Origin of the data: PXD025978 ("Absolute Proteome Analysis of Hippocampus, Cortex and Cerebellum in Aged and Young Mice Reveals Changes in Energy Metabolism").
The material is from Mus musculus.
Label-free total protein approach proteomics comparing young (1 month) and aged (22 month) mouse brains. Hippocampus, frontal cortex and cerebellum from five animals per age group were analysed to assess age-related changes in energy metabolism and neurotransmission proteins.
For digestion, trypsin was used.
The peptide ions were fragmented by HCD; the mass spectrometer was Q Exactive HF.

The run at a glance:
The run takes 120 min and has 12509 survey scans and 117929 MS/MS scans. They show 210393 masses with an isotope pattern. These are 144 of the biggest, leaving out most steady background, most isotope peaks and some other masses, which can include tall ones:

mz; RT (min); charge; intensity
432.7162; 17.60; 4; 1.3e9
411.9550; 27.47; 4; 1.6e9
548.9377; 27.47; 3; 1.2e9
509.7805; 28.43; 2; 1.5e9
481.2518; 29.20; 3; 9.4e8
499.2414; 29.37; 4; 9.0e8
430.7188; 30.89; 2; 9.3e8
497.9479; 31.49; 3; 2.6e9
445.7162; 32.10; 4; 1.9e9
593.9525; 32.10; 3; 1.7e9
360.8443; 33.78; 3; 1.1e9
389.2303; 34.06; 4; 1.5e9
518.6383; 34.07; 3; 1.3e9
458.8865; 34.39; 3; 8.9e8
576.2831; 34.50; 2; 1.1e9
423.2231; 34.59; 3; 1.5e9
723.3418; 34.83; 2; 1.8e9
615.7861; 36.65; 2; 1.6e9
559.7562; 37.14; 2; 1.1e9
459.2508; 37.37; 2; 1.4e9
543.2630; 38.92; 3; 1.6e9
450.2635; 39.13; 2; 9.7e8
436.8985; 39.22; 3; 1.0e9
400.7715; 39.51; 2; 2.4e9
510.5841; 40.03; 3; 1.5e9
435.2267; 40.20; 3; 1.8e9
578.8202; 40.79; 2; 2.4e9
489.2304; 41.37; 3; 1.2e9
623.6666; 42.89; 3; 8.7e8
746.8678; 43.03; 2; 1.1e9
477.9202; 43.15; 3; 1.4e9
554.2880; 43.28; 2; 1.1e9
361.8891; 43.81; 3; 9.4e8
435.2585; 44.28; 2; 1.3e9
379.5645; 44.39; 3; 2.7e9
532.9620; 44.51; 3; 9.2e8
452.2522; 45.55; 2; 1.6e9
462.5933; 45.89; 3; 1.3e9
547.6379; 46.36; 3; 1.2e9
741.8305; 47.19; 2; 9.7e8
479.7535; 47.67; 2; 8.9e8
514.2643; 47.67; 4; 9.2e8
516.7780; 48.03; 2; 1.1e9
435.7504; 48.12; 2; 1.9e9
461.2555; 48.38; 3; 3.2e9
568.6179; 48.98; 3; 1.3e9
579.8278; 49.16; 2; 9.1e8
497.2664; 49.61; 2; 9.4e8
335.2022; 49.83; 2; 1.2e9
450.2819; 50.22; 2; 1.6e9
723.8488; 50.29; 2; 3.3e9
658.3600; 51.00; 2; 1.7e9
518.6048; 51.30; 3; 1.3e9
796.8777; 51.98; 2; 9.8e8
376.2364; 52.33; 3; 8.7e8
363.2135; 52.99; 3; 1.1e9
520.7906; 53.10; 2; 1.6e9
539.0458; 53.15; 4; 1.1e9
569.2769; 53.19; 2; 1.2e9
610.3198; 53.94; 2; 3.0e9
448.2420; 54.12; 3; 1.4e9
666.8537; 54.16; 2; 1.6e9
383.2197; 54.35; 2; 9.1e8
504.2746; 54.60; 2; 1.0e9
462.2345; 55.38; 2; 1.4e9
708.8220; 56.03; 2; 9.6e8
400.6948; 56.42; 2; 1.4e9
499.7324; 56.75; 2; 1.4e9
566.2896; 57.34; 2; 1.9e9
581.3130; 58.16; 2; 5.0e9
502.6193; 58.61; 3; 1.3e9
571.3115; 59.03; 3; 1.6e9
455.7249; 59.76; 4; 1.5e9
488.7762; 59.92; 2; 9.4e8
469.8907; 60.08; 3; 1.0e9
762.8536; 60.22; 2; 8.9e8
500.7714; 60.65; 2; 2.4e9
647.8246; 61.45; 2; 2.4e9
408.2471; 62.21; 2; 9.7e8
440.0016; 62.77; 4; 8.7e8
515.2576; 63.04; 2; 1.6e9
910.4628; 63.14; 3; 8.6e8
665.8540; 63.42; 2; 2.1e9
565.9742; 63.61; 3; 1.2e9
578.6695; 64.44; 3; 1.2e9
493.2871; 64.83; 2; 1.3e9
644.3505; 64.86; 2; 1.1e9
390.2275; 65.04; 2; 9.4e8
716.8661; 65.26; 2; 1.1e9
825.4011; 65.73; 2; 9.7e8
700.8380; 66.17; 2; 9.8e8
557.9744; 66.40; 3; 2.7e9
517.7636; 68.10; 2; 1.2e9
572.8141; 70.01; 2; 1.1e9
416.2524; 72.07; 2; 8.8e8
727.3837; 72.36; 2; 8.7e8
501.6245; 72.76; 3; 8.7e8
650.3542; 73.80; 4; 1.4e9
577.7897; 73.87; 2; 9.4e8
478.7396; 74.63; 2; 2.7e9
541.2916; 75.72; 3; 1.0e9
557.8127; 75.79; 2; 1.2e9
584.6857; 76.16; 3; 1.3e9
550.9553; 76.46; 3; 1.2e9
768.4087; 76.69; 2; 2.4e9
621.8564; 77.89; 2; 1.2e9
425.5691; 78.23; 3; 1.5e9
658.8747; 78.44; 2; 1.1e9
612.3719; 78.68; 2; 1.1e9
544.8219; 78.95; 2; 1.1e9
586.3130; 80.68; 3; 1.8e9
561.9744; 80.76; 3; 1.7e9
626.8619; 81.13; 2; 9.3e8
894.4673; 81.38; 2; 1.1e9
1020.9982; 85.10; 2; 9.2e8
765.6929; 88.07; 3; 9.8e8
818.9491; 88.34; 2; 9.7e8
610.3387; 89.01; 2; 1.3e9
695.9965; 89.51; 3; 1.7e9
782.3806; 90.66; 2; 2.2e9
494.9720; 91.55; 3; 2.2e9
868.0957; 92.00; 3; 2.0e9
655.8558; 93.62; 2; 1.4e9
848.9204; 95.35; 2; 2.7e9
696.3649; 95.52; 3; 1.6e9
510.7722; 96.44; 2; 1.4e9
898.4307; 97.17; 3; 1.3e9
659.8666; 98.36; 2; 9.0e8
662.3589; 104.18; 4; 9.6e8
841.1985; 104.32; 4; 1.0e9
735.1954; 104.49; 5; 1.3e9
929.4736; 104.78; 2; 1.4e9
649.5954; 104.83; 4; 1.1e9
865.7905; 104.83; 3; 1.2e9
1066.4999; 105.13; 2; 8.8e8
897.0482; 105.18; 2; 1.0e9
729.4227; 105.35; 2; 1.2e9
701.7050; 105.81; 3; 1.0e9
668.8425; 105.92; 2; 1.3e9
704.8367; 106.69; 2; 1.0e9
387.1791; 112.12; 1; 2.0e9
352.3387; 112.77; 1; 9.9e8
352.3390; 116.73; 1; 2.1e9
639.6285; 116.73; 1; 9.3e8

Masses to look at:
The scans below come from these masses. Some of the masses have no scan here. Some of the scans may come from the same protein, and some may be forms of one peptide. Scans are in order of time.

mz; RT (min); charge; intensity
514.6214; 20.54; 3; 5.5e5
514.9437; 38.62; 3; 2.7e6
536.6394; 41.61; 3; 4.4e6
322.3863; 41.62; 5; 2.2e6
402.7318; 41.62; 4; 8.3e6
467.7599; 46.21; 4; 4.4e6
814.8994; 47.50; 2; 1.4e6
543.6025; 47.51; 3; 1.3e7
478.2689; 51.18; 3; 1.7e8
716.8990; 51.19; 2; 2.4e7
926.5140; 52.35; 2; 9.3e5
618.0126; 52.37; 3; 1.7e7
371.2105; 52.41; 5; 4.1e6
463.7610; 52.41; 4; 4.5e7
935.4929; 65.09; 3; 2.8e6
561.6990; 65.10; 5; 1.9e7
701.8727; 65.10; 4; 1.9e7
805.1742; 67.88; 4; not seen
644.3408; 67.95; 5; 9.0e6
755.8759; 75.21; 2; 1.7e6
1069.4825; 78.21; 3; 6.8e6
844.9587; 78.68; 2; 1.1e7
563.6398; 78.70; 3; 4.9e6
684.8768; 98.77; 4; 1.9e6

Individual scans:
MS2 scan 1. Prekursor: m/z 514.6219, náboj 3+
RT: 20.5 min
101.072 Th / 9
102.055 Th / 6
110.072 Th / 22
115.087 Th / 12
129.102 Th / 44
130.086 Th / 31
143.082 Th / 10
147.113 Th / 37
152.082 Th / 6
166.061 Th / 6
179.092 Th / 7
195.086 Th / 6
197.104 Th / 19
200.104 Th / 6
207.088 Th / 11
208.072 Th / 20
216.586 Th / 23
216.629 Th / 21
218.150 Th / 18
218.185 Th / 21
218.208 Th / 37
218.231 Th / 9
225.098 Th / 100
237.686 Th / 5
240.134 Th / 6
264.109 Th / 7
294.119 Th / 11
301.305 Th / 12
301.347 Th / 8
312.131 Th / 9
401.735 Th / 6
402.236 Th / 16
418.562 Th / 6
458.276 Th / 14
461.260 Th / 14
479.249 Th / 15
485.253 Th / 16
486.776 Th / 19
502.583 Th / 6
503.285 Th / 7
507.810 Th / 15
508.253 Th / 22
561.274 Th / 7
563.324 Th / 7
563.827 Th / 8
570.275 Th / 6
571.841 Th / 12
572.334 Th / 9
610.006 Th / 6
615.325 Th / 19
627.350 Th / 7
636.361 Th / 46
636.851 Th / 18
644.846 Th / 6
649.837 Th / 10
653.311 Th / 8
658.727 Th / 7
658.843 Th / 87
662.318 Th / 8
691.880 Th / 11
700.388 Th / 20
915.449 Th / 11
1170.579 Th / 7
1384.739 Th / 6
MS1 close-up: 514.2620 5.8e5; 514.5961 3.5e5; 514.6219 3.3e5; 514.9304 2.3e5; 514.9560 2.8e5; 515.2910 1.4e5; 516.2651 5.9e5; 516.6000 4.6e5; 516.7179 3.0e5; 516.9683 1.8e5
Peptide matches:
  AAQEQVLNASRARK	confident, 99%
Peak identities: {"636.361": "y11 2+", "129.102": "y1-H2O", "147.113": "y1", "130.086": "y1-NH3", "700.388": "y12 2+", "507.810": "y9 2+", "458.276": "y8 2+", "115.087": "a2", "571.841": "y10 2+", "691.880": "y12-NH3 2+", "143.082": "b2", "101.072": "imm Q", "563.827": "y10-NH3 2+ isotope", "563.324": "y10-NH3 2+", "627.350": "y11-H2O 2+", "401.735": "y7 2+", "102.055": "imm E"}

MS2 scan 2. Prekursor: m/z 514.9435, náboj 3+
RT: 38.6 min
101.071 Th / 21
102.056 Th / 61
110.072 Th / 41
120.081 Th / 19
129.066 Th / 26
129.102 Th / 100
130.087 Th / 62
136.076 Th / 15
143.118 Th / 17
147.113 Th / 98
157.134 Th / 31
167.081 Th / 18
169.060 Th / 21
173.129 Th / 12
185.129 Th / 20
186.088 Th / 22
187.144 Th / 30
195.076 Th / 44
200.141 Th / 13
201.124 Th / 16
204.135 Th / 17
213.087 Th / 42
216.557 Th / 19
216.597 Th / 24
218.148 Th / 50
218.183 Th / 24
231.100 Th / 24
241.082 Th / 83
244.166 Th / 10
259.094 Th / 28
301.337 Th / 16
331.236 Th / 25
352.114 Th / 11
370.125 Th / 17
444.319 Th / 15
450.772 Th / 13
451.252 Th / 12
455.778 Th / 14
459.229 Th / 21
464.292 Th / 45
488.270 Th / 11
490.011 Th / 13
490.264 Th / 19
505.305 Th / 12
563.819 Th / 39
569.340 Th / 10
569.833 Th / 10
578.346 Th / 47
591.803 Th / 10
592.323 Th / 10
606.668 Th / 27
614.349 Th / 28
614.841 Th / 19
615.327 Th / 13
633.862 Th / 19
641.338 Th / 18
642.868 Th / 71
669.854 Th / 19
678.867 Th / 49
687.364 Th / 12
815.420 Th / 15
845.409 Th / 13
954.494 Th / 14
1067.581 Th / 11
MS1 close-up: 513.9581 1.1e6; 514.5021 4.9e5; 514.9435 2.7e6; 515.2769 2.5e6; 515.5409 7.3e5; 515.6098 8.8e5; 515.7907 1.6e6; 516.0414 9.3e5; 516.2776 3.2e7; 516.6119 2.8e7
Peptide matches:
  EEEEVRQQALLAK	confident, 99%
Peak identities: {"129.102": "y1-H2O", "147.113": "y1", "241.082": "b2-H2O", "642.868": "y11 2+", "130.087": "y1-NH3", "102.056": "a1", "218.148": "y2", "578.346": "y10 2+", "464.292": "y8 2+", "157.134": "AL-CO internal", "259.094": "b2", "331.236": "y3", "231.100": "a2", "101.071": "imm Q", "185.129": "AL internal", "633.862": "y11-H2O 2+", "370.125": "b3-H2O", "201.124": "y2-NH3", "444.319": "y4", "455.778": "y8-NH3 2+", "200.141": "y2-H2O", "569.340": "y10-H2O 2+", "569.833": "y10-NH3 2+"}

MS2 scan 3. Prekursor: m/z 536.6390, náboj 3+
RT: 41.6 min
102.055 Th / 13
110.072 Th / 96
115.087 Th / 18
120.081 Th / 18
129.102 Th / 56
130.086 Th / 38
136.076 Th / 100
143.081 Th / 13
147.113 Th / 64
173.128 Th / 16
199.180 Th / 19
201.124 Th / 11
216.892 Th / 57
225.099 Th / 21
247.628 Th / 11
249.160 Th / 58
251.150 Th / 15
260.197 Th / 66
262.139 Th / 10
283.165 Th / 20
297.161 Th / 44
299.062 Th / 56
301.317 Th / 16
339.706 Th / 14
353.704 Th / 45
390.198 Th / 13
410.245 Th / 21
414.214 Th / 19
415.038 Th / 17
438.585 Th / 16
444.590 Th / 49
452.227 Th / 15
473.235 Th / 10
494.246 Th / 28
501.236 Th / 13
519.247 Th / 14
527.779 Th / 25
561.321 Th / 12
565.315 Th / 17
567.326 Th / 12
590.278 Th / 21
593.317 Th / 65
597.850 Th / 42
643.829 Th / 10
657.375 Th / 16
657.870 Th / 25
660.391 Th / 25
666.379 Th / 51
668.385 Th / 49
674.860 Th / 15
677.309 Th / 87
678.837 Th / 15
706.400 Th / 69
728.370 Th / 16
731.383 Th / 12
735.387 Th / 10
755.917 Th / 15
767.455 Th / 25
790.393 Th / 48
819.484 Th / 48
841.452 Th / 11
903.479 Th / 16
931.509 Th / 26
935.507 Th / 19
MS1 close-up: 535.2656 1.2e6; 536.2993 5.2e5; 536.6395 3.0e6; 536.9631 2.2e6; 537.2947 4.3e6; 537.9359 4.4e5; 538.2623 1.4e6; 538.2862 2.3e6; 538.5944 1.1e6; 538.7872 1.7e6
Peptide matches:
  YLHSLNIVHRDIK	confident, 99%
Peak identities: {"136.076": "imm Y", "110.072": "imm H", "260.197": "y2", "147.113": "y1", "249.160": "a2", "129.102": "y1-H2O", "666.379": "y11 2+", "668.385": "y5", "444.590": "y11 3+", "597.850": "y10 2+", "130.086": "y1-NH3", "767.455": "y6", "657.870": "y11-NH3 2+", "414.214": "b3", "657.375": "y11-H2O 2+", "728.370": "b6", "452.227": "HSLN internal", "674.860": "b11 2+", "841.452": "b7"}

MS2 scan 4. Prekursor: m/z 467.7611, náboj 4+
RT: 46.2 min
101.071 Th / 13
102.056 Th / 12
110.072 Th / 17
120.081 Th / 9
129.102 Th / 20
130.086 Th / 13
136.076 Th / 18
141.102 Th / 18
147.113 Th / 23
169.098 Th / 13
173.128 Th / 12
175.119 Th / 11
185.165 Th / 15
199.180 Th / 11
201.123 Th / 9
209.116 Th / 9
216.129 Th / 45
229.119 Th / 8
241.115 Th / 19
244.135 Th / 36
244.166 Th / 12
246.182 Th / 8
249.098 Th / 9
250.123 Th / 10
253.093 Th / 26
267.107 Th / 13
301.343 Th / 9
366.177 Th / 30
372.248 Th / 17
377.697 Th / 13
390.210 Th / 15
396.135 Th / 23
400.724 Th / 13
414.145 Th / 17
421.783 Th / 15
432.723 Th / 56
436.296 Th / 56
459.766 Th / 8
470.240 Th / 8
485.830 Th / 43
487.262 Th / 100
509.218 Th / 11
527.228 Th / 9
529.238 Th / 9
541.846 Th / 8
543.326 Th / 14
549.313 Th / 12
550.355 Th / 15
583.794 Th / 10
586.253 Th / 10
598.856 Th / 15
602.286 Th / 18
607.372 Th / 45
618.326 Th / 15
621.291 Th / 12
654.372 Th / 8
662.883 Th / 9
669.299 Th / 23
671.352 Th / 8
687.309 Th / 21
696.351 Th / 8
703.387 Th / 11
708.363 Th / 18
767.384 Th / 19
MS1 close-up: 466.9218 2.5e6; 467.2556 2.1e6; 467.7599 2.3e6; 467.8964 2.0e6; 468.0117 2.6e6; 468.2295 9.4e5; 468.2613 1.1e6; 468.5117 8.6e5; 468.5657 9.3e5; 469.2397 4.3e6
Peptide matches:
  EHM[Oxidation]IQNEVSILRRVK	confident, 99%
Peak identities: {"436.296": "y7 2+", "607.372": "y10 2+", "485.830": "y8 2+", "396.135": "b3-H2O", "147.113": "y1", "129.102": "y1-H2O", "414.145": "b3", "110.072": "imm H", "550.355": "y9 2+", "598.856": "y10-NH3 2+", "101.071": "imm Q", "267.107": "b2", "130.086": "y1-NH3", "102.056": "a1", "509.218": "b4-H2O", "527.228": "b4", "249.098": "b2-H2O", "662.883": "y11-NH3 2+", "246.182": "y2"}
Probably co-isolated: DHLYGTLDPNTR/3 at m/z 467.90, with y1 175.119, b2 253.093, b3 366.177, y3 390.210, y4 487.262, b4 529.238, y5 602.286, b6 687.309

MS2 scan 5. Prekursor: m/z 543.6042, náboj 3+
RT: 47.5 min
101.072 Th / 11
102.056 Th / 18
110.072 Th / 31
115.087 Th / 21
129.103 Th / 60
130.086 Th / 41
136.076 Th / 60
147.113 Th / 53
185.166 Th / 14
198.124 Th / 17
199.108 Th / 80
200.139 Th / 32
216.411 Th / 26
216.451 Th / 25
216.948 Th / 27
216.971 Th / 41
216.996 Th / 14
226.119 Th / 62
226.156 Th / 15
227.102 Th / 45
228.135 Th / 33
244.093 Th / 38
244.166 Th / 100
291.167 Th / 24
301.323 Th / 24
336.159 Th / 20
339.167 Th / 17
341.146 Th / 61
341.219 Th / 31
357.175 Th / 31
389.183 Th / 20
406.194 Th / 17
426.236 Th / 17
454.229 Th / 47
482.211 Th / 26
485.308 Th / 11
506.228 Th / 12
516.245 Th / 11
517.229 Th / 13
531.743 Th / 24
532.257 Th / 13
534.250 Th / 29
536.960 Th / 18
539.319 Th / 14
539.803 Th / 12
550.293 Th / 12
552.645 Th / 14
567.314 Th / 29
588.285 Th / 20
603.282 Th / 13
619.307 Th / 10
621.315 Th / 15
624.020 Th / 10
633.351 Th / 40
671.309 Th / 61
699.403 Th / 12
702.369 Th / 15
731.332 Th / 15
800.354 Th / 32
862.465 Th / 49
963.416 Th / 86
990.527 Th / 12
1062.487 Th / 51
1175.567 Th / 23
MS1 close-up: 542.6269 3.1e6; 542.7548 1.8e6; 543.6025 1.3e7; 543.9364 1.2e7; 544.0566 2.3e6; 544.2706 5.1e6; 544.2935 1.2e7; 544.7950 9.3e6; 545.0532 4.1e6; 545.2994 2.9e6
Peptide matches:
  PENLLVYEHQDGSK	confident, 99%
Peak identities: {"963.416": "y8", "199.108": "a2", "671.309": "y6", "341.146": "b3", "136.076": "imm Y", "129.103": "y1-H2O", "147.113": "y1", "1062.487": "y9", "454.229": "b4", "227.102": "b2", "130.086": "y1-NH3", "244.093": "EN internal", "228.135": "NL internal", "200.139": "NL-CO internal", "800.354": "y7", "341.219": "NLL internal", "110.072": "imm H", "357.175": "ENL internal", "534.250": "y5", "567.314": "b5", "482.211": "y8 2+", "531.743": "y9 2+", "291.167": "y3", "1175.567": "y10", "336.159": "y6 2+", "588.285": "y10 2+", "102.056": "imm E", "339.167": "ENL-H2O internal", "426.236": "a4", "406.194": "y4", "539.319": "a5", "517.229": "y5-NH3", "550.293": "b5-NH3", "516.245": "y5-H2O", "101.072": "imm Q"}

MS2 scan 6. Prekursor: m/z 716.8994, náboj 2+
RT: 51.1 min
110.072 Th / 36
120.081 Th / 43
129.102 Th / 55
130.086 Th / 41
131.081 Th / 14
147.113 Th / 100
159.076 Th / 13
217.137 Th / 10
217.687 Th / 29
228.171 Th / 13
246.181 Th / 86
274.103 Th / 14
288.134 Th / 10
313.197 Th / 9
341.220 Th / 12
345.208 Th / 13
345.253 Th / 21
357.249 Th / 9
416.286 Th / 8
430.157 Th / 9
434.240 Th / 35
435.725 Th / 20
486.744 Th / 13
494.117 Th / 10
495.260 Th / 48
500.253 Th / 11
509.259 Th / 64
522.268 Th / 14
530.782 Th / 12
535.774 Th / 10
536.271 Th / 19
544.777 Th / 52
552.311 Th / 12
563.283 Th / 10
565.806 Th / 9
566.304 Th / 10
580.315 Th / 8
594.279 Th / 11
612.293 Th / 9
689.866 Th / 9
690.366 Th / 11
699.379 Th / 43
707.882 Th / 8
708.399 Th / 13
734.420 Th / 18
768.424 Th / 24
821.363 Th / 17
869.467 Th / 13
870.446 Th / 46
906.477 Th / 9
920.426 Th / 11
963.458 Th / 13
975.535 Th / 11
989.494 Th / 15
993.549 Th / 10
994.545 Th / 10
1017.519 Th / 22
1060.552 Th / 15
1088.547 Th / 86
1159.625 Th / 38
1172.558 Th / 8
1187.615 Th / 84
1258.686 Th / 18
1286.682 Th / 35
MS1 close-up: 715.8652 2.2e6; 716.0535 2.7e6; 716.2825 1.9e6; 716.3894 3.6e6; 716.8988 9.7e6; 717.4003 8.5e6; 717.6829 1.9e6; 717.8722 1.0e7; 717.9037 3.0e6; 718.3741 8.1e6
Peptide matches:
  VGRTIGDGNFAVVK	confident, 99%
Peak identities: {"147.113": "y1", "246.181": "y2", "1088.547": "b11", "1187.615": "b12", "509.259": "b10 2+", "129.102": "a2", "544.777": "b11 2+", "870.446": "b9", "699.379": "b7", "120.081": "imm F", "130.086": "y1-NH3", "1159.625": "a12", "1286.682": "b13", "1017.519": "b10", "345.253": "y3", "435.725": "b9 2+", "734.420": "y7", "1258.686": "y12-H2O", "1060.552": "a11", "228.171": "y2-H2O", "500.253": "b10-H2O 2+", "535.774": "b11-H2O 2+", "313.197": "b3", "416.286": "y4"}

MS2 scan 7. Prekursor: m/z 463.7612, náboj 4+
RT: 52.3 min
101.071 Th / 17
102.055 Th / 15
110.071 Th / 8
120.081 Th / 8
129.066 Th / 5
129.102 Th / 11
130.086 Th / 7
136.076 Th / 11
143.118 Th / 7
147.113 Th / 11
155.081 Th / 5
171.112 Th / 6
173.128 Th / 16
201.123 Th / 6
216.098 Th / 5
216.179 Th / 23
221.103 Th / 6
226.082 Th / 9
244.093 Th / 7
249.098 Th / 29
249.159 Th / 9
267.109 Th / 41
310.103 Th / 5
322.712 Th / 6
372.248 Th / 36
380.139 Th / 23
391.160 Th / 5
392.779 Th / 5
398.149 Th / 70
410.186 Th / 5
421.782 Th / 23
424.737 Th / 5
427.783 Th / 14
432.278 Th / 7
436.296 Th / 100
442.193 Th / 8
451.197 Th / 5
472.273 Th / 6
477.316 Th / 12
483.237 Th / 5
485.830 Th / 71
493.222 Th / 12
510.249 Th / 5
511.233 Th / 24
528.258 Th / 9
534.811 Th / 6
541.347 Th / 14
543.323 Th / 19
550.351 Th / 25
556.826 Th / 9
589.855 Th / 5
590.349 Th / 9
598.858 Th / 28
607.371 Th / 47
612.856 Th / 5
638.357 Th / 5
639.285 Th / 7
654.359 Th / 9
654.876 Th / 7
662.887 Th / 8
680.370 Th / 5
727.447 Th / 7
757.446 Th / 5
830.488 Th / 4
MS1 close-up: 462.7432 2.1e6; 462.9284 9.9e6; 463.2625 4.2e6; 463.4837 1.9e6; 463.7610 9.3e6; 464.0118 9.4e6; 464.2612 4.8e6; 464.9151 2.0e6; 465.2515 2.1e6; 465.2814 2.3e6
Against scan 4, this peptide measures about 16.00 Da lighter. The peaks in common include scan 4's b2, y1, y7 2+, y8 2+, y9 2+ and y10 2+. Moved by the same mass: scan 4's b3 to 398.149, b4 to 511.233.
Peptide matches:
  EHMIQNEVSILRRVK	confident, 99%
Peak identities: {"436.296": "y7 2+", "485.830": "y8 2+", "398.149": "b3", "607.371": "y10 2+", "267.109": "b2", "249.098": "b2-H2O", "598.858": "y10-NH3 2+", "550.351": "y9 2+", "511.233": "b4", "380.139": "b3-H2O", "101.071": "imm Q", "173.128": "SI-CO internal", "102.055": "a1", "427.783": "y7-NH3 2+", "477.316": "y8-NH3 2+", "493.222": "b4-H2O", "129.102": "y1-H2O", "147.113": "y1", "226.082": "NE-H2O internal", "662.887": "y11-NH3 2+", "110.071": "imm H", "639.285": "b5", "130.086": "y1-NH3", "244.093": "NE internal", "201.123": "SI internal", "510.249": "HMIQ internal", "216.098": "NE-CO internal", "392.779": "y6 2+", "483.237": "a4"}

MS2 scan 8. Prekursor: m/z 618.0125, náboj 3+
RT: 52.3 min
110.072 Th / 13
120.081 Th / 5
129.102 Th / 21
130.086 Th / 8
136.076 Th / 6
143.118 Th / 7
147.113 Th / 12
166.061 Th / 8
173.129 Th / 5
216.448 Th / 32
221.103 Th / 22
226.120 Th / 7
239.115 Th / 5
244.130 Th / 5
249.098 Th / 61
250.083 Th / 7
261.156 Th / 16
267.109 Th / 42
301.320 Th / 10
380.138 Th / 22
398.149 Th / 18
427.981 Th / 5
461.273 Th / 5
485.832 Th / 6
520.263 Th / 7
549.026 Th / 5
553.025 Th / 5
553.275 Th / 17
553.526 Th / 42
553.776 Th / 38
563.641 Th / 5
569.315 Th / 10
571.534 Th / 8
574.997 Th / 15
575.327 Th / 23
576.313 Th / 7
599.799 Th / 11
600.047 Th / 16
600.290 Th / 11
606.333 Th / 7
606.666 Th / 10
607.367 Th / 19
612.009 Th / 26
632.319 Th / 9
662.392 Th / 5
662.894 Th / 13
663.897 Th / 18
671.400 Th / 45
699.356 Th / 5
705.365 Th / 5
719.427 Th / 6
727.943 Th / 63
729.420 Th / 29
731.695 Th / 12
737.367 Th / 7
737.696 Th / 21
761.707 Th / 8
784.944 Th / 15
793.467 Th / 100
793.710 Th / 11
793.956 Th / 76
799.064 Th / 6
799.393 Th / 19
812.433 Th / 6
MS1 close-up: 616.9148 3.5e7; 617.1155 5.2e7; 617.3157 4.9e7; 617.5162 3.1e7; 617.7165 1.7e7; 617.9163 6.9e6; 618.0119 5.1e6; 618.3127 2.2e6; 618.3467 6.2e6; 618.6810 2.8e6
Same neutral mass as scan 7, in a different charge state and at about the same time. Recurring here: scan 7's b2, b3, y1, y8 2+ and y10 2+.
Peptide matches:
  EHMIQNEVSILRRVK	fairly confident, 90%
Peak identities: {"793.467": "y13 2+", "727.943": "y12 2+", "249.098": "b2-H2O", "671.400": "y11 2+", "267.109": "b2", "612.009": "p-H2O 3+", "575.327": "y14 3+ isotope", "380.138": "b3-H2O", "129.102": "y1-H2O", "607.367": "y10 2+", "398.149": "b3", "784.944": "y13-NH3 2+", "574.997": "y14 3+", "110.072": "imm H", "662.894": "y11-NH3 2+", "147.113": "y1", "130.086": "y1-NH3", "719.427": "y12-NH3 2+", "485.832": "y8 2+", "239.115": "a2", "662.392": "y11-H2O 2+"}

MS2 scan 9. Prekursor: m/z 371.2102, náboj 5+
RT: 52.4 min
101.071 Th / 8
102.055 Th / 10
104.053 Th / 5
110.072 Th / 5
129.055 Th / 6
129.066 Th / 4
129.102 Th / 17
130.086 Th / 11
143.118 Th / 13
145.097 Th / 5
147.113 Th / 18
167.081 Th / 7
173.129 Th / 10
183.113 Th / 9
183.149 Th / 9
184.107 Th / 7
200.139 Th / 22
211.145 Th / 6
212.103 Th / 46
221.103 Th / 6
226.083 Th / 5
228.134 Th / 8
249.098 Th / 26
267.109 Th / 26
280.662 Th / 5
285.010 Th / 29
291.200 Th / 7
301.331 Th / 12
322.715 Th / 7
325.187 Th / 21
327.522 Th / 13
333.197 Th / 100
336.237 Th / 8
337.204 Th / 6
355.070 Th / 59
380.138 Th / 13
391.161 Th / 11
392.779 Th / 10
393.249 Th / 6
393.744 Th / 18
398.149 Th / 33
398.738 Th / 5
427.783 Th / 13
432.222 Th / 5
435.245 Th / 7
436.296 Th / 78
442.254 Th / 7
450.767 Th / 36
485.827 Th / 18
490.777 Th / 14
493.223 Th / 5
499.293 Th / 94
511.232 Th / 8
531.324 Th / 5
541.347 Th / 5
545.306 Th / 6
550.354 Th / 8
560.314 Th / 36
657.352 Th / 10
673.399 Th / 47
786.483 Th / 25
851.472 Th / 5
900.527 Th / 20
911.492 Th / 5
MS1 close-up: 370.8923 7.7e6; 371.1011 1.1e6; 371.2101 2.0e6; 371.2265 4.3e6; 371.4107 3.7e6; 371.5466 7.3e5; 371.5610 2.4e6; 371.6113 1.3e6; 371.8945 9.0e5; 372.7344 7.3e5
The same neutral mass as scan 8, at another charge and at about the same time. Shared peaks include scan 8's b2, b3, y1 and y8 2+.
Peptide matches:
  EHMIQNEVSILRRVK	confident, 99%
Peak identities: {"436.296": "y7 2+", "398.149": "b3", "267.109": "b2", "249.098": "b2-H2O", "485.827": "y8 2+", "147.113": "y1", "129.102": "y1-H2O", "427.783": "y7-NH3 2+", "380.138": "b3-H2O", "130.086": "y1-NH3", "102.055": "a1", "392.779": "y6 2+", "101.071": "imm Q", "550.354": "y9 2+", "336.237": "y5 2+", "511.232": "b4", "291.200": "y7 3+", "104.053": "imm M", "110.072": "imm H", "493.223": "b4-H2O"}
Probably co-isolated: LPNLLGRAEK/3 at m/z 370.89, with b2 211.145, b3 325.187, y5 560.314, y6 673.399, y7 786.483, y8 900.527

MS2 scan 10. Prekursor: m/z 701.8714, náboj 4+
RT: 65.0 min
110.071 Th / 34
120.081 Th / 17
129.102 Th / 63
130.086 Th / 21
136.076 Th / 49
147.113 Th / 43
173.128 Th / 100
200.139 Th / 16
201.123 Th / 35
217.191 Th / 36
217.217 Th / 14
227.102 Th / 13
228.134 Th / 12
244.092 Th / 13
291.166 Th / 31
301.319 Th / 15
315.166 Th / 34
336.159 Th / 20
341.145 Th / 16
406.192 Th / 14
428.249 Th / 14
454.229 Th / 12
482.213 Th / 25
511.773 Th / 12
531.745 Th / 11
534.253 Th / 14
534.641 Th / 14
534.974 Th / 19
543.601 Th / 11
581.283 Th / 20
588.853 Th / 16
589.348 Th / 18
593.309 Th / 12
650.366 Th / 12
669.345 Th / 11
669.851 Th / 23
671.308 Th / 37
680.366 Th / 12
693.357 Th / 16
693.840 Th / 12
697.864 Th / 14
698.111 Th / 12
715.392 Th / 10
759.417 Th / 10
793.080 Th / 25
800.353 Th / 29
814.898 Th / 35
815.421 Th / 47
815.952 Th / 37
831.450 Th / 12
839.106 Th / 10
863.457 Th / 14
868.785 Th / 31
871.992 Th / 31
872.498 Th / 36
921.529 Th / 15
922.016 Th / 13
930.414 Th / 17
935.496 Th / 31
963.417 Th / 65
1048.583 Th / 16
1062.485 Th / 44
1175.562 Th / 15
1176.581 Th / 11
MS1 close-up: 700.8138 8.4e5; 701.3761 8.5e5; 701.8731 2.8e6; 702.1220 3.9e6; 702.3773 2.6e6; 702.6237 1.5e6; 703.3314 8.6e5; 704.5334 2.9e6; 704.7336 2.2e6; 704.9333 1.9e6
Against scan 5, the neutral mass is about 1175.67 Da heavier. The peaks in common include scan 5's y6, y6 2+, y7, y8, y8 2+, y9, y9 2+ and y10.
Peptide matches:
  SLNIVHRDIKPENLLVYEHQDGSK	confident, 99%
Peak identities: {"173.128": "a2", "963.417": "y8", "129.102": "y1-H2O", "136.076": "imm Y", "1062.485": "y9", "147.113": "y1", "671.308": "y6", "872.498": "b15 2+ isotope", "201.123": "b2", "814.898": "y14 2+", "315.166": "b3", "110.071": "imm H", "935.496": "b8", "868.785": "y22 3+", "871.992": "b15 2+", "291.166": "y3", "800.353": "y7", "482.213": "y8 2+", "793.080": "y20 3+", "130.086": "y1-NH3", "336.159": "y6 2+", "200.139": "LN-CO internal", "1048.583": "b9", "341.145": "PEN internal", "588.853": "b10 2+", "921.529": "b16 2+", "1175.562": "y10", "428.249": "b4", "406.192": "y4", "534.253": "y5", "227.102": "PE internal", "244.092": "EN internal", "454.229": "PENL internal", "228.134": "LN internal", "543.601": "y14 3+", "531.745": "y9 2+"}

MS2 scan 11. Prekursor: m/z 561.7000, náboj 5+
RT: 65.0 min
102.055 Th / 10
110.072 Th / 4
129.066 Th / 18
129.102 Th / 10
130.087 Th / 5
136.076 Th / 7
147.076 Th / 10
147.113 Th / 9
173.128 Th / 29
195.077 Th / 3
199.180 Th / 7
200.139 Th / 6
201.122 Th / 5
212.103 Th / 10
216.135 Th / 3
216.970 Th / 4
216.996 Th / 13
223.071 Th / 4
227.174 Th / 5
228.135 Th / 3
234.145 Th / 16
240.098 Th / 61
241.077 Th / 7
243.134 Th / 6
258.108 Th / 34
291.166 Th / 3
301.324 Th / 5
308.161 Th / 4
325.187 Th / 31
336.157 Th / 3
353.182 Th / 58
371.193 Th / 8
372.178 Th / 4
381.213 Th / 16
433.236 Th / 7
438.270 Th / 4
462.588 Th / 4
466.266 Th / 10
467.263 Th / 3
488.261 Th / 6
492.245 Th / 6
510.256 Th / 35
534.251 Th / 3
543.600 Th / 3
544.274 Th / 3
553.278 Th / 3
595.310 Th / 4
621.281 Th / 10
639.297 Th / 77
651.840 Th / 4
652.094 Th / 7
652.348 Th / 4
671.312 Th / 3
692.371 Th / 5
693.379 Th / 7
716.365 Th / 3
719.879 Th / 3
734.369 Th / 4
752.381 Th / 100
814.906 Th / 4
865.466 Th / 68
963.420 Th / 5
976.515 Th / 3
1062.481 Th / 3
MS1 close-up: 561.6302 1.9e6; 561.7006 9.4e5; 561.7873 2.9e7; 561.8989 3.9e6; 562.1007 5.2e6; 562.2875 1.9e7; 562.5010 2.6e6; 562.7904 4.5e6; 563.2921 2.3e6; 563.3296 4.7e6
The same neutral mass as scan 10, at another charge and at about the same time. Recurring here: scan 10's y3, y5, y6, y6 2+, y8, y9, y14 2+ and y14 3+.
Peptide matches:
  SLNIVHRDIKPENLLVYEHQDGSK	fairly confident, 90%
Peak identities: {"173.128": "a2", "234.145": "y2", "102.055": "imm E", "129.102": "y1-H2O", "147.113": "y1", "136.076": "imm Y", "693.379": "b12-NH3 2+", "963.420": "y8", "201.122": "b2", "130.087": "y1-NH3", "814.906": "y14 2+", "110.072": "imm H", "543.600": "y14 3+", "671.312": "y6", "216.135": "y2-H2O", "291.166": "y3", "534.251": "y5", "1062.481": "y9", "336.157": "y6 2+"}

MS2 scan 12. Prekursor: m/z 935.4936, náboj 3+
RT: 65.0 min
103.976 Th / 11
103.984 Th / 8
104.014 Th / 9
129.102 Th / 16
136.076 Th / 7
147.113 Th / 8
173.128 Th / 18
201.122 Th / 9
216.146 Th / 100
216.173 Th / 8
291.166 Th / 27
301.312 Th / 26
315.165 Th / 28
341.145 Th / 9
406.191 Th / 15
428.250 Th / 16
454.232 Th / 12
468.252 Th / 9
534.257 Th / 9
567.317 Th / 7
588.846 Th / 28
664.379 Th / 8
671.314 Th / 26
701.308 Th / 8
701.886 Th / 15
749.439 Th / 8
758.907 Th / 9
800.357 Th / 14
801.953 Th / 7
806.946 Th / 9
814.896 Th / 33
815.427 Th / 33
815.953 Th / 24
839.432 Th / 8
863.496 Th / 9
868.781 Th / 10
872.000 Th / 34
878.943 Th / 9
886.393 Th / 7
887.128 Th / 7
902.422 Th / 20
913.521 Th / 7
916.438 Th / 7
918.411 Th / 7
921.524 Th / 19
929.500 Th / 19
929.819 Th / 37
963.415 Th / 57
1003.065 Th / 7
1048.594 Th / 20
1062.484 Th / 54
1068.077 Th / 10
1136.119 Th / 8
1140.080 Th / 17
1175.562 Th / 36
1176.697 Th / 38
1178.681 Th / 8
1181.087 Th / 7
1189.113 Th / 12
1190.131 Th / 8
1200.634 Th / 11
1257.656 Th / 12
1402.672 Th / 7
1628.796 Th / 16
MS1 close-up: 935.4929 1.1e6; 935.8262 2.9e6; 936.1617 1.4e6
Same neutral mass as scan 10, in a different charge state and at about the same time. Recurring here: that scan's y4, y5, y6, y7, y8, y9, y10 and y14 2+.
Peptide matches:
  SLNIVHRDIKPENLLVYEHQDGSK	confident, 99%
Peak identities: {"963.415": "y8", "1062.484": "y9", "1176.697": "b10", "929.819": "p-NH3 3+", "1175.562": "y10", "872.000": "b15 2+", "814.896": "y14 2+", "315.165": "b3", "588.846": "b10 2+", "291.166": "y3", "671.314": "y6", "1048.594": "b9", "921.524": "b16 2+", "929.500": "p-H2O 3+", "173.128": "a2", "428.250": "b4", "1628.796": "y14", "129.102": "y1-H2O", "406.191": "y4", "701.886": "b12 2+", "800.357": "y7", "454.232": "PENL internal", "1257.656": "b21 2+", "1189.113": "y20 2+", "341.145": "PEN internal", "534.257": "y5", "878.943": "y15 2+", "806.946": "b14-NH3 2+", "201.122": "b2", "863.496": "b15-NH3 2+", "468.252": "b8 2+", "758.907": "b13 2+", "1136.119": "b19 2+", "664.379": "b6", "147.113": "y1", "1402.672": "y12", "136.076": "imm Y", "567.317": "PENLL internal", "1003.065": "b17 2+"}

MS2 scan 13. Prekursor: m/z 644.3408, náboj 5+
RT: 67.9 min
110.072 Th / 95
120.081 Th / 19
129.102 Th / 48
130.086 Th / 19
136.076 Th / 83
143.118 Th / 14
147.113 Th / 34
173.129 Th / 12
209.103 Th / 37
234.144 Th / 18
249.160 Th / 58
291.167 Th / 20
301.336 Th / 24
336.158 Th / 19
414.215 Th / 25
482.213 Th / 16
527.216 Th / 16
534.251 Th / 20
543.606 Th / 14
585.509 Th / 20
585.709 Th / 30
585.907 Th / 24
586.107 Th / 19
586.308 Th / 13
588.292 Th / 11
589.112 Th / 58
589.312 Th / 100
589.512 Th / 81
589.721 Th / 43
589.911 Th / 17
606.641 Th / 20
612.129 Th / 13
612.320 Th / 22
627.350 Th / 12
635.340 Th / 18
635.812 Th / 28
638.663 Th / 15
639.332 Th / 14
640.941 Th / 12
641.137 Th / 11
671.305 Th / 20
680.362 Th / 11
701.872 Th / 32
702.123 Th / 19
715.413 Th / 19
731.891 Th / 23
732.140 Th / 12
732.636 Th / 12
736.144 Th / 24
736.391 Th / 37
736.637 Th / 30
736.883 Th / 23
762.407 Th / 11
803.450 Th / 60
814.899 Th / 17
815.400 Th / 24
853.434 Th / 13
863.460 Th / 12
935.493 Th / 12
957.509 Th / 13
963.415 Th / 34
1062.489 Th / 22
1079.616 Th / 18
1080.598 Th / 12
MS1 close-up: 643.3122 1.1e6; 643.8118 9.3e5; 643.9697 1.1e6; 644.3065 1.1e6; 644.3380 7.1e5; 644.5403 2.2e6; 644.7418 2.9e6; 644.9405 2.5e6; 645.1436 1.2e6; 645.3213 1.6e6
Against scan 11, this peptide measures about 413.20 Da heavier. Recurring here: that scan's y3, y5, y6, y6 2+, y8, y9, y14 2+ and y14 3+.
Peptide matches:
  YLHSLNIVHRDIKPENLLVYEHQDGSK	fairly confident, 90%
Peak identities: {"589.312": "y25 5+ isotope", "110.072": "imm H", "136.076": "imm Y", "589.512": "y25 5+ 2nd isotope", "589.112": "y25 5+", "249.160": "a2", "129.102": "y1-H2O", "147.113": "y1", "963.415": "y8", "414.215": "b3", "815.400": "y14 2+ isotope", "1062.489": "y9", "671.305": "y6", "534.251": "y5", "291.167": "y3", "130.086": "y1-NH3", "336.158": "y6 2+", "234.144": "y2", "814.899": "y14 2+", "482.213": "y8 2+", "543.606": "y14 3+", "586.308": "y15 3+", "640.941": "p-NH3 5+", "935.493": "y16 2+", "588.292": "y10 2+", "641.137": "p-NH3 5+ isotope"}

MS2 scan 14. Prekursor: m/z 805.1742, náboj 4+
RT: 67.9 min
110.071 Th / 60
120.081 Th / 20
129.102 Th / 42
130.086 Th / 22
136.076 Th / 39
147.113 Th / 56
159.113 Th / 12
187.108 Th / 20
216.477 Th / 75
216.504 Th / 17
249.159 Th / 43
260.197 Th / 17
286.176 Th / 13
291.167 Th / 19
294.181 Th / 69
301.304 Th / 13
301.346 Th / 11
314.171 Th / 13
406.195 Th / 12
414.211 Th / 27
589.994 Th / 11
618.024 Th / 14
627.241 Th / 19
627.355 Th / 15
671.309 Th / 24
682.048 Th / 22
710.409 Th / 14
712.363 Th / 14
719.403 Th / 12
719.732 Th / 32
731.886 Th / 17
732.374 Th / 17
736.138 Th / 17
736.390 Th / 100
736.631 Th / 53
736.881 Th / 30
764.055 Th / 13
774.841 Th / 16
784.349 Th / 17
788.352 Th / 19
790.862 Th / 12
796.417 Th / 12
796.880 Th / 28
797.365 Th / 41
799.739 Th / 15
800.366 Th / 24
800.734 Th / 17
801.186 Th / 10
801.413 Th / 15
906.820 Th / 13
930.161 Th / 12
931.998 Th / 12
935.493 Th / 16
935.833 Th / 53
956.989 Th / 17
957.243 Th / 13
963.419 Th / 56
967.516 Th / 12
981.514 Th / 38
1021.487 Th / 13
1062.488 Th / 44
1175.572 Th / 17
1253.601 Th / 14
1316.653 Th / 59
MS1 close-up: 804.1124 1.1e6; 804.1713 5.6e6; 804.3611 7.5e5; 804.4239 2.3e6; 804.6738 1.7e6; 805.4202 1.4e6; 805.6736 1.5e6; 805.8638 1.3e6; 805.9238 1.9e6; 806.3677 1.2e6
The same neutral mass as scan 13, at another charge and at about the same time. Recurring here: that scan's b3, y1, y3, y6, y8, y9 and y16 2+.
Peptide matches:
  YLHSLNIVHRDIKPENLLVYEHQDGSK	fairly confident, 90%
Peak identities: {"110.071": "imm H", "963.419": "y8", "147.113": "y1", "1062.488": "y9", "249.159": "a2", "129.102": "y1-H2O", "136.076": "imm Y", "414.211": "b3", "800.366": "y7", "671.309": "y6", "130.086": "y1-NH3", "291.167": "y3", "736.138": "y25 4+", "1175.572": "y10", "935.493": "y16 2+", "406.195": "y4", "719.403": "b18 3+"}

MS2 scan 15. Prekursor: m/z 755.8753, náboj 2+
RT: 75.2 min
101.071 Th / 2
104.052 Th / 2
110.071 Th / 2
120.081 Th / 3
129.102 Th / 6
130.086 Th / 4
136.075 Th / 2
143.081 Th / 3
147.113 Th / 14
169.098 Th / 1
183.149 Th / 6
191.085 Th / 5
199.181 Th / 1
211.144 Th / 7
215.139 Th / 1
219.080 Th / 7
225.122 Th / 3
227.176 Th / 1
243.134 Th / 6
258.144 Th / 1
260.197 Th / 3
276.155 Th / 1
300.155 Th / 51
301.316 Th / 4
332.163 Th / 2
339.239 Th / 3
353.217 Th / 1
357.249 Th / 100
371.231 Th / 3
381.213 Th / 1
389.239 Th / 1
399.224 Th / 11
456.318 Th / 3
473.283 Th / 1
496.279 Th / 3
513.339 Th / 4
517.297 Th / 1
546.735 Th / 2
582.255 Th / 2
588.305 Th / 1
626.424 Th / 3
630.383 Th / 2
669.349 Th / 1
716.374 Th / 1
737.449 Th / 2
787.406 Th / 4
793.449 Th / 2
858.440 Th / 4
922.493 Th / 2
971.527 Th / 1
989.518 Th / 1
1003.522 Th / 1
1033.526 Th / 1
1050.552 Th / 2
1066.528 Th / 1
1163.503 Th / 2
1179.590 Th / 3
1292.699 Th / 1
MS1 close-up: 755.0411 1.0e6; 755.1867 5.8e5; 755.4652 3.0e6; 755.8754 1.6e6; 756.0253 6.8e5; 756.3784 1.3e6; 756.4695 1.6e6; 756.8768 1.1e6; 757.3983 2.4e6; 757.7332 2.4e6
Peptide matches:
  SMIEQEYLQIEK	confident, 99%
Peak identities: {"147.113": "y1", "219.080": "b2", "129.102": "y1-H2O", "191.085": "a2", "130.086": "y1-NH3", "1179.590": "y9", "371.231": "y3-H2O", "793.449": "y6", "922.493": "y7", "332.163": "b3", "104.052": "imm M", "136.075": "imm Y", "1050.552": "y8", "630.383": "y5", "101.071": "imm Q", "389.239": "y3", "517.297": "y4", "276.155": "y2", "1033.526": "y8-NH3", "258.144": "y2-H2O"}
Probably co-isolated: ADRDESSPYAAMLAAQDVAQR/3 at m/z 755.69, with y4 473.283, y5 588.305, y7 787.406, y8 858.440, y9 971.527, b11 1163.503

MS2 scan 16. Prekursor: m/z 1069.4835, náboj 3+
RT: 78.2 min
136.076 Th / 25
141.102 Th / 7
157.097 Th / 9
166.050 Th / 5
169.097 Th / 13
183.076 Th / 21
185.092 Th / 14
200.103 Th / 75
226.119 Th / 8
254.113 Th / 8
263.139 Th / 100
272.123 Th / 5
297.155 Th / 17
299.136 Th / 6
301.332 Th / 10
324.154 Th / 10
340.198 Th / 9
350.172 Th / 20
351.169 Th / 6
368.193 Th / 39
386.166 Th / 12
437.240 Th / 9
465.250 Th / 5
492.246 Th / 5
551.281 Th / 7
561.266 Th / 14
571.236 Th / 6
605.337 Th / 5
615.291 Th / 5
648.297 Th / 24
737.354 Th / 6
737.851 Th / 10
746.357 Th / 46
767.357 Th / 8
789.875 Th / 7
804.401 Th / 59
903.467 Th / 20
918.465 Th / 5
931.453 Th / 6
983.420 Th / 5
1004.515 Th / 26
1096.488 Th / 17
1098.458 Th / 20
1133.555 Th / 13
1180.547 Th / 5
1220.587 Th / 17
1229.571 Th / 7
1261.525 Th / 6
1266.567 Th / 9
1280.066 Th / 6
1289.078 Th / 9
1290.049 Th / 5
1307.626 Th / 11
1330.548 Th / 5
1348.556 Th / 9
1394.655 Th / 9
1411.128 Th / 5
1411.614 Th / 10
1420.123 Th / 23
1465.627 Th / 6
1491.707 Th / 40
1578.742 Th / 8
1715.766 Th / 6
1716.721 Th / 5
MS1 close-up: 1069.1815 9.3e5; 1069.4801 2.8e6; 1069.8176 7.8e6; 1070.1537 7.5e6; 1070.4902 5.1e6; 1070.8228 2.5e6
Peptide matches:
  AQPAPPELNSESEDYSPSSSETVRSPNSPF	confident, 99%
Peak identities: {"263.139": "y2", "200.103": "b2", "804.401": "y7", "746.357": "y14 2+", "1491.707": "y14", "368.193": "b4", "1004.515": "y9", "136.076": "imm Y", "648.297": "y6", "1420.123": "y26 2+", "183.076": "b2-NH3", "350.172": "y3", "903.467": "y8", "297.155": "b3", "1220.587": "y11", "185.092": "SP internal", "561.266": "y5", "169.097": "PA internal", "1133.555": "y10", "386.166": "SPNS internal", "1307.626": "y12", "1411.614": "y26-NH3 2+", "324.154": "PPE internal", "737.851": "y14-NH3 2+", "437.240": "PPEL internal", "1394.655": "y13", "340.198": "a4", "157.097": "SP-CO internal", "1578.742": "y15", "226.119": "QP internal", "254.113": "SPS-H2O internal", "789.875": "y15 2+", "141.102": "PA-CO internal", "551.281": "PPELN internal", "299.136": "SPN internal", "737.354": "y14-H2O 2+", "1280.066": "b24 2+", "1465.627": "b14", "351.169": "b4-NH3", "272.123": "SPS internal", "492.246": "PAPPE internal", "465.250": "b5", "1411.128": "y26-H2O 2+", "918.465": "b9"}

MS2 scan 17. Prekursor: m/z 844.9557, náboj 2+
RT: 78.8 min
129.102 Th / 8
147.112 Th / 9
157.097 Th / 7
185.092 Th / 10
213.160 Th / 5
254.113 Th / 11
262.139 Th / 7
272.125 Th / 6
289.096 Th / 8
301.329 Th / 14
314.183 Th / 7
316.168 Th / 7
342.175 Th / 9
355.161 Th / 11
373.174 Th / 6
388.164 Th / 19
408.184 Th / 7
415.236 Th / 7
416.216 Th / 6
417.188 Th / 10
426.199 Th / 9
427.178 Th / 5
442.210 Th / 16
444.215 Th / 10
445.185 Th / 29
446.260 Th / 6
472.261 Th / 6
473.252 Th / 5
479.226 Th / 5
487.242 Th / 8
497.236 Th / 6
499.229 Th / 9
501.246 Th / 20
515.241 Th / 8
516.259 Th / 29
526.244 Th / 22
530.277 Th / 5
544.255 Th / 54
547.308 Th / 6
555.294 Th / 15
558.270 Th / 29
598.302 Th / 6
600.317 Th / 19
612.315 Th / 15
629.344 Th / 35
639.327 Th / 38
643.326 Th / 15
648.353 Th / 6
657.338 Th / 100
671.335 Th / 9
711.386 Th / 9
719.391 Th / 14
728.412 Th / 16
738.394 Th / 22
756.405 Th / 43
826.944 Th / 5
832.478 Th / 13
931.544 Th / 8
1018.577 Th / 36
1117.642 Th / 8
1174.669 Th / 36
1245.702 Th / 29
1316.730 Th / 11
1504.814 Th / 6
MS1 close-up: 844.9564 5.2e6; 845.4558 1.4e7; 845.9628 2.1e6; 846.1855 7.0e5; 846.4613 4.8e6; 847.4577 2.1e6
Peptide matches:
  PSSTAAGVSVIATTALDK	confident, 99%
Peak identities: {"1174.669": "y12", "1018.577": "y10", "1245.702": "y13", "719.391": "y7", "832.478": "y8", "1316.730": "y14", "254.113": "b3-H2O", "355.161": "b4-H2O", "185.092": "b2", "147.112": "y1", "426.199": "b5-H2O", "671.335": "b8", "1117.642": "y11", "515.241": "b6", "931.544": "y9", "129.102": "y1-H2O", "157.097": "a2", "262.139": "y2", "272.125": "b3", "648.353": "y6", "547.308": "y5", "373.174": "b4", "1504.814": "y16", "497.236": "b6-H2O", "446.260": "y4", "530.277": "y5-NH3"}

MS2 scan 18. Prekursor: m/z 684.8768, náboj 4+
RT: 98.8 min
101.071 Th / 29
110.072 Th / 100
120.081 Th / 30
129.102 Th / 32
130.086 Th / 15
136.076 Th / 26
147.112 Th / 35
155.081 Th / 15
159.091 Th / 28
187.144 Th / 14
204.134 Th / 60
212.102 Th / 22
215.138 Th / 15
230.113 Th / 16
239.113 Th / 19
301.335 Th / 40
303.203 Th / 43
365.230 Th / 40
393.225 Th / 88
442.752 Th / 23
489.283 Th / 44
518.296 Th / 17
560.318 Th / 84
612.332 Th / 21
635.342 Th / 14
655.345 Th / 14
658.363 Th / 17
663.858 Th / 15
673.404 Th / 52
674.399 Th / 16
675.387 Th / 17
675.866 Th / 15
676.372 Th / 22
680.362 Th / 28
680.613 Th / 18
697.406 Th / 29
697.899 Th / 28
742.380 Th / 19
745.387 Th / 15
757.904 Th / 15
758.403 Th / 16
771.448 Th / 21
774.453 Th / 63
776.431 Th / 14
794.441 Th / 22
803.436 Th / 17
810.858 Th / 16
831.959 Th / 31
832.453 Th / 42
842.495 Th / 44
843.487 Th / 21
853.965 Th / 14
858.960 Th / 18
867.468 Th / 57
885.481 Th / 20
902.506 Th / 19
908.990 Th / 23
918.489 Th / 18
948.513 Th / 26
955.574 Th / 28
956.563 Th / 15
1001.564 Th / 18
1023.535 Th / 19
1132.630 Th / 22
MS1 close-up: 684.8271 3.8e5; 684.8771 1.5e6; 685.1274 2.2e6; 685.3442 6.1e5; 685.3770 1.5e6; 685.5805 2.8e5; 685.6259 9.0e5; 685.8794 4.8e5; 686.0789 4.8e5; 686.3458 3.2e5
Peptide matches:
  AALHPPALAILSHTPDGATQTIAWVGK	confident, 99%
Peak identities: {"110.072": "imm H", "393.225": "b4", "560.318": "y5", "774.453": "y7", "204.134": "y2", "867.468": "b18 2+", "673.404": "y6", "489.283": "y4", "842.495": "b9", "303.203": "y3", "365.230": "a4", "147.112": "y1", "129.102": "y1-H2O", "831.959": "b17 2+", "101.071": "imm Q", "697.406": "b14 2+", "159.091": "imm W", "955.574": "b10", "908.990": "b19-H2O 2+", "442.752": "y8-H2O 2+", "212.102": "TQ-H2O internal", "794.441": "b16-H2O 2+", "612.332": "b19 3+", "771.448": "b8", "885.481": "y8-NH3", "1023.535": "b21-H2O 2+", "902.506": "y8", "239.113": "HT internal", "680.613": "p-NH3 4+", "803.436": "b16 2+", "658.363": "b7", "230.113": "TQ internal", "215.138": "TI internal", "130.086": "y1-NH3", "187.144": "TI-CO internal"}

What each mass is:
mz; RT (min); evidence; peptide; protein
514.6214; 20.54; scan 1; AAQEQVLNASRARK; Dnajc2
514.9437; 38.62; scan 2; EEEEVRQQALLAK; Dnajc2
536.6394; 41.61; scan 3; YLHSLNIVHRDIK; Dclk1
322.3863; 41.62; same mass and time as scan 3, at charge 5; YLHSLNIVHRDIK; Dclk1
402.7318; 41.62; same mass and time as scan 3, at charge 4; YLHSLNIVHRDIK; Dclk1
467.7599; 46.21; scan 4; EHM[Oxidation]IQNEVSILRRVK; Dclk1
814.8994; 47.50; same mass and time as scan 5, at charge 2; PENLLVYEHQDGSK; Dclk1
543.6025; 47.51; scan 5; PENLLVYEHQDGSK; Dclk1
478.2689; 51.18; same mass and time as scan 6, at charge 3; VGRTIGDGNFAVVK; Dclk1
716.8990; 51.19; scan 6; VGRTIGDGNFAVVK; Dclk1
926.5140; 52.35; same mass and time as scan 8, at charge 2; EHMIQNEVSILRRVK; Dclk1
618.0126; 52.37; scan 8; EHMIQNEVSILRRVK; Dclk1
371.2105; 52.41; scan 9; EHMIQNEVSILRRVK; Dclk1
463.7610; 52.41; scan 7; EHMIQNEVSILRRVK; Dclk1
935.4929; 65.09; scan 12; SLNIVHRDIKPENLLVYEHQDGSK; Dclk1
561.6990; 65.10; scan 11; SLNIVHRDIKPENLLVYEHQDGSK; Dclk1
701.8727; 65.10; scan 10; SLNIVHRDIKPENLLVYEHQDGSK; Dclk1
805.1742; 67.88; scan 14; YLHSLNIVHRDIKPENLLVYEHQDGSK; Dclk1
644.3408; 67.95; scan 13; YLHSLNIVHRDIKPENLLVYEHQDGSK; Dclk1
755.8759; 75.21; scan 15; SMIEQEYLQIEK; Tdrd7
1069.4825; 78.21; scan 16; AQPAPPELNSESEDYSPSSSETVRSPNSPF; Dclk1
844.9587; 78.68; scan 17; PSSTAAGVSVIATTALDK; Dclk1
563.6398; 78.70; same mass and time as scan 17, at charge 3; PSSTAAGVSVIATTALDK; Dclk1
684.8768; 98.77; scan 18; AALHPPALAILSHTPDGATQTIAWVGK; Npepl1

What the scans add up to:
- Scans 1 and 2: 2 peptides of DnaJ homolog subfamily C member 2 (Dnajc2, P54103). These scans cover residues 327-339 and 608-621 of its 621 residues.
- Scans 3, 4, 5, 6, 7, 8, 9, 10, 11, 12, 13, 14, 16 and 17: 8 peptides of Serine/threonine-protein kinase DCLK1 (Dclk1, Q9JLM8). These scans cover residues 408-421, 446-460, 517-543, 691-708 and 727-756 of its 756 residues.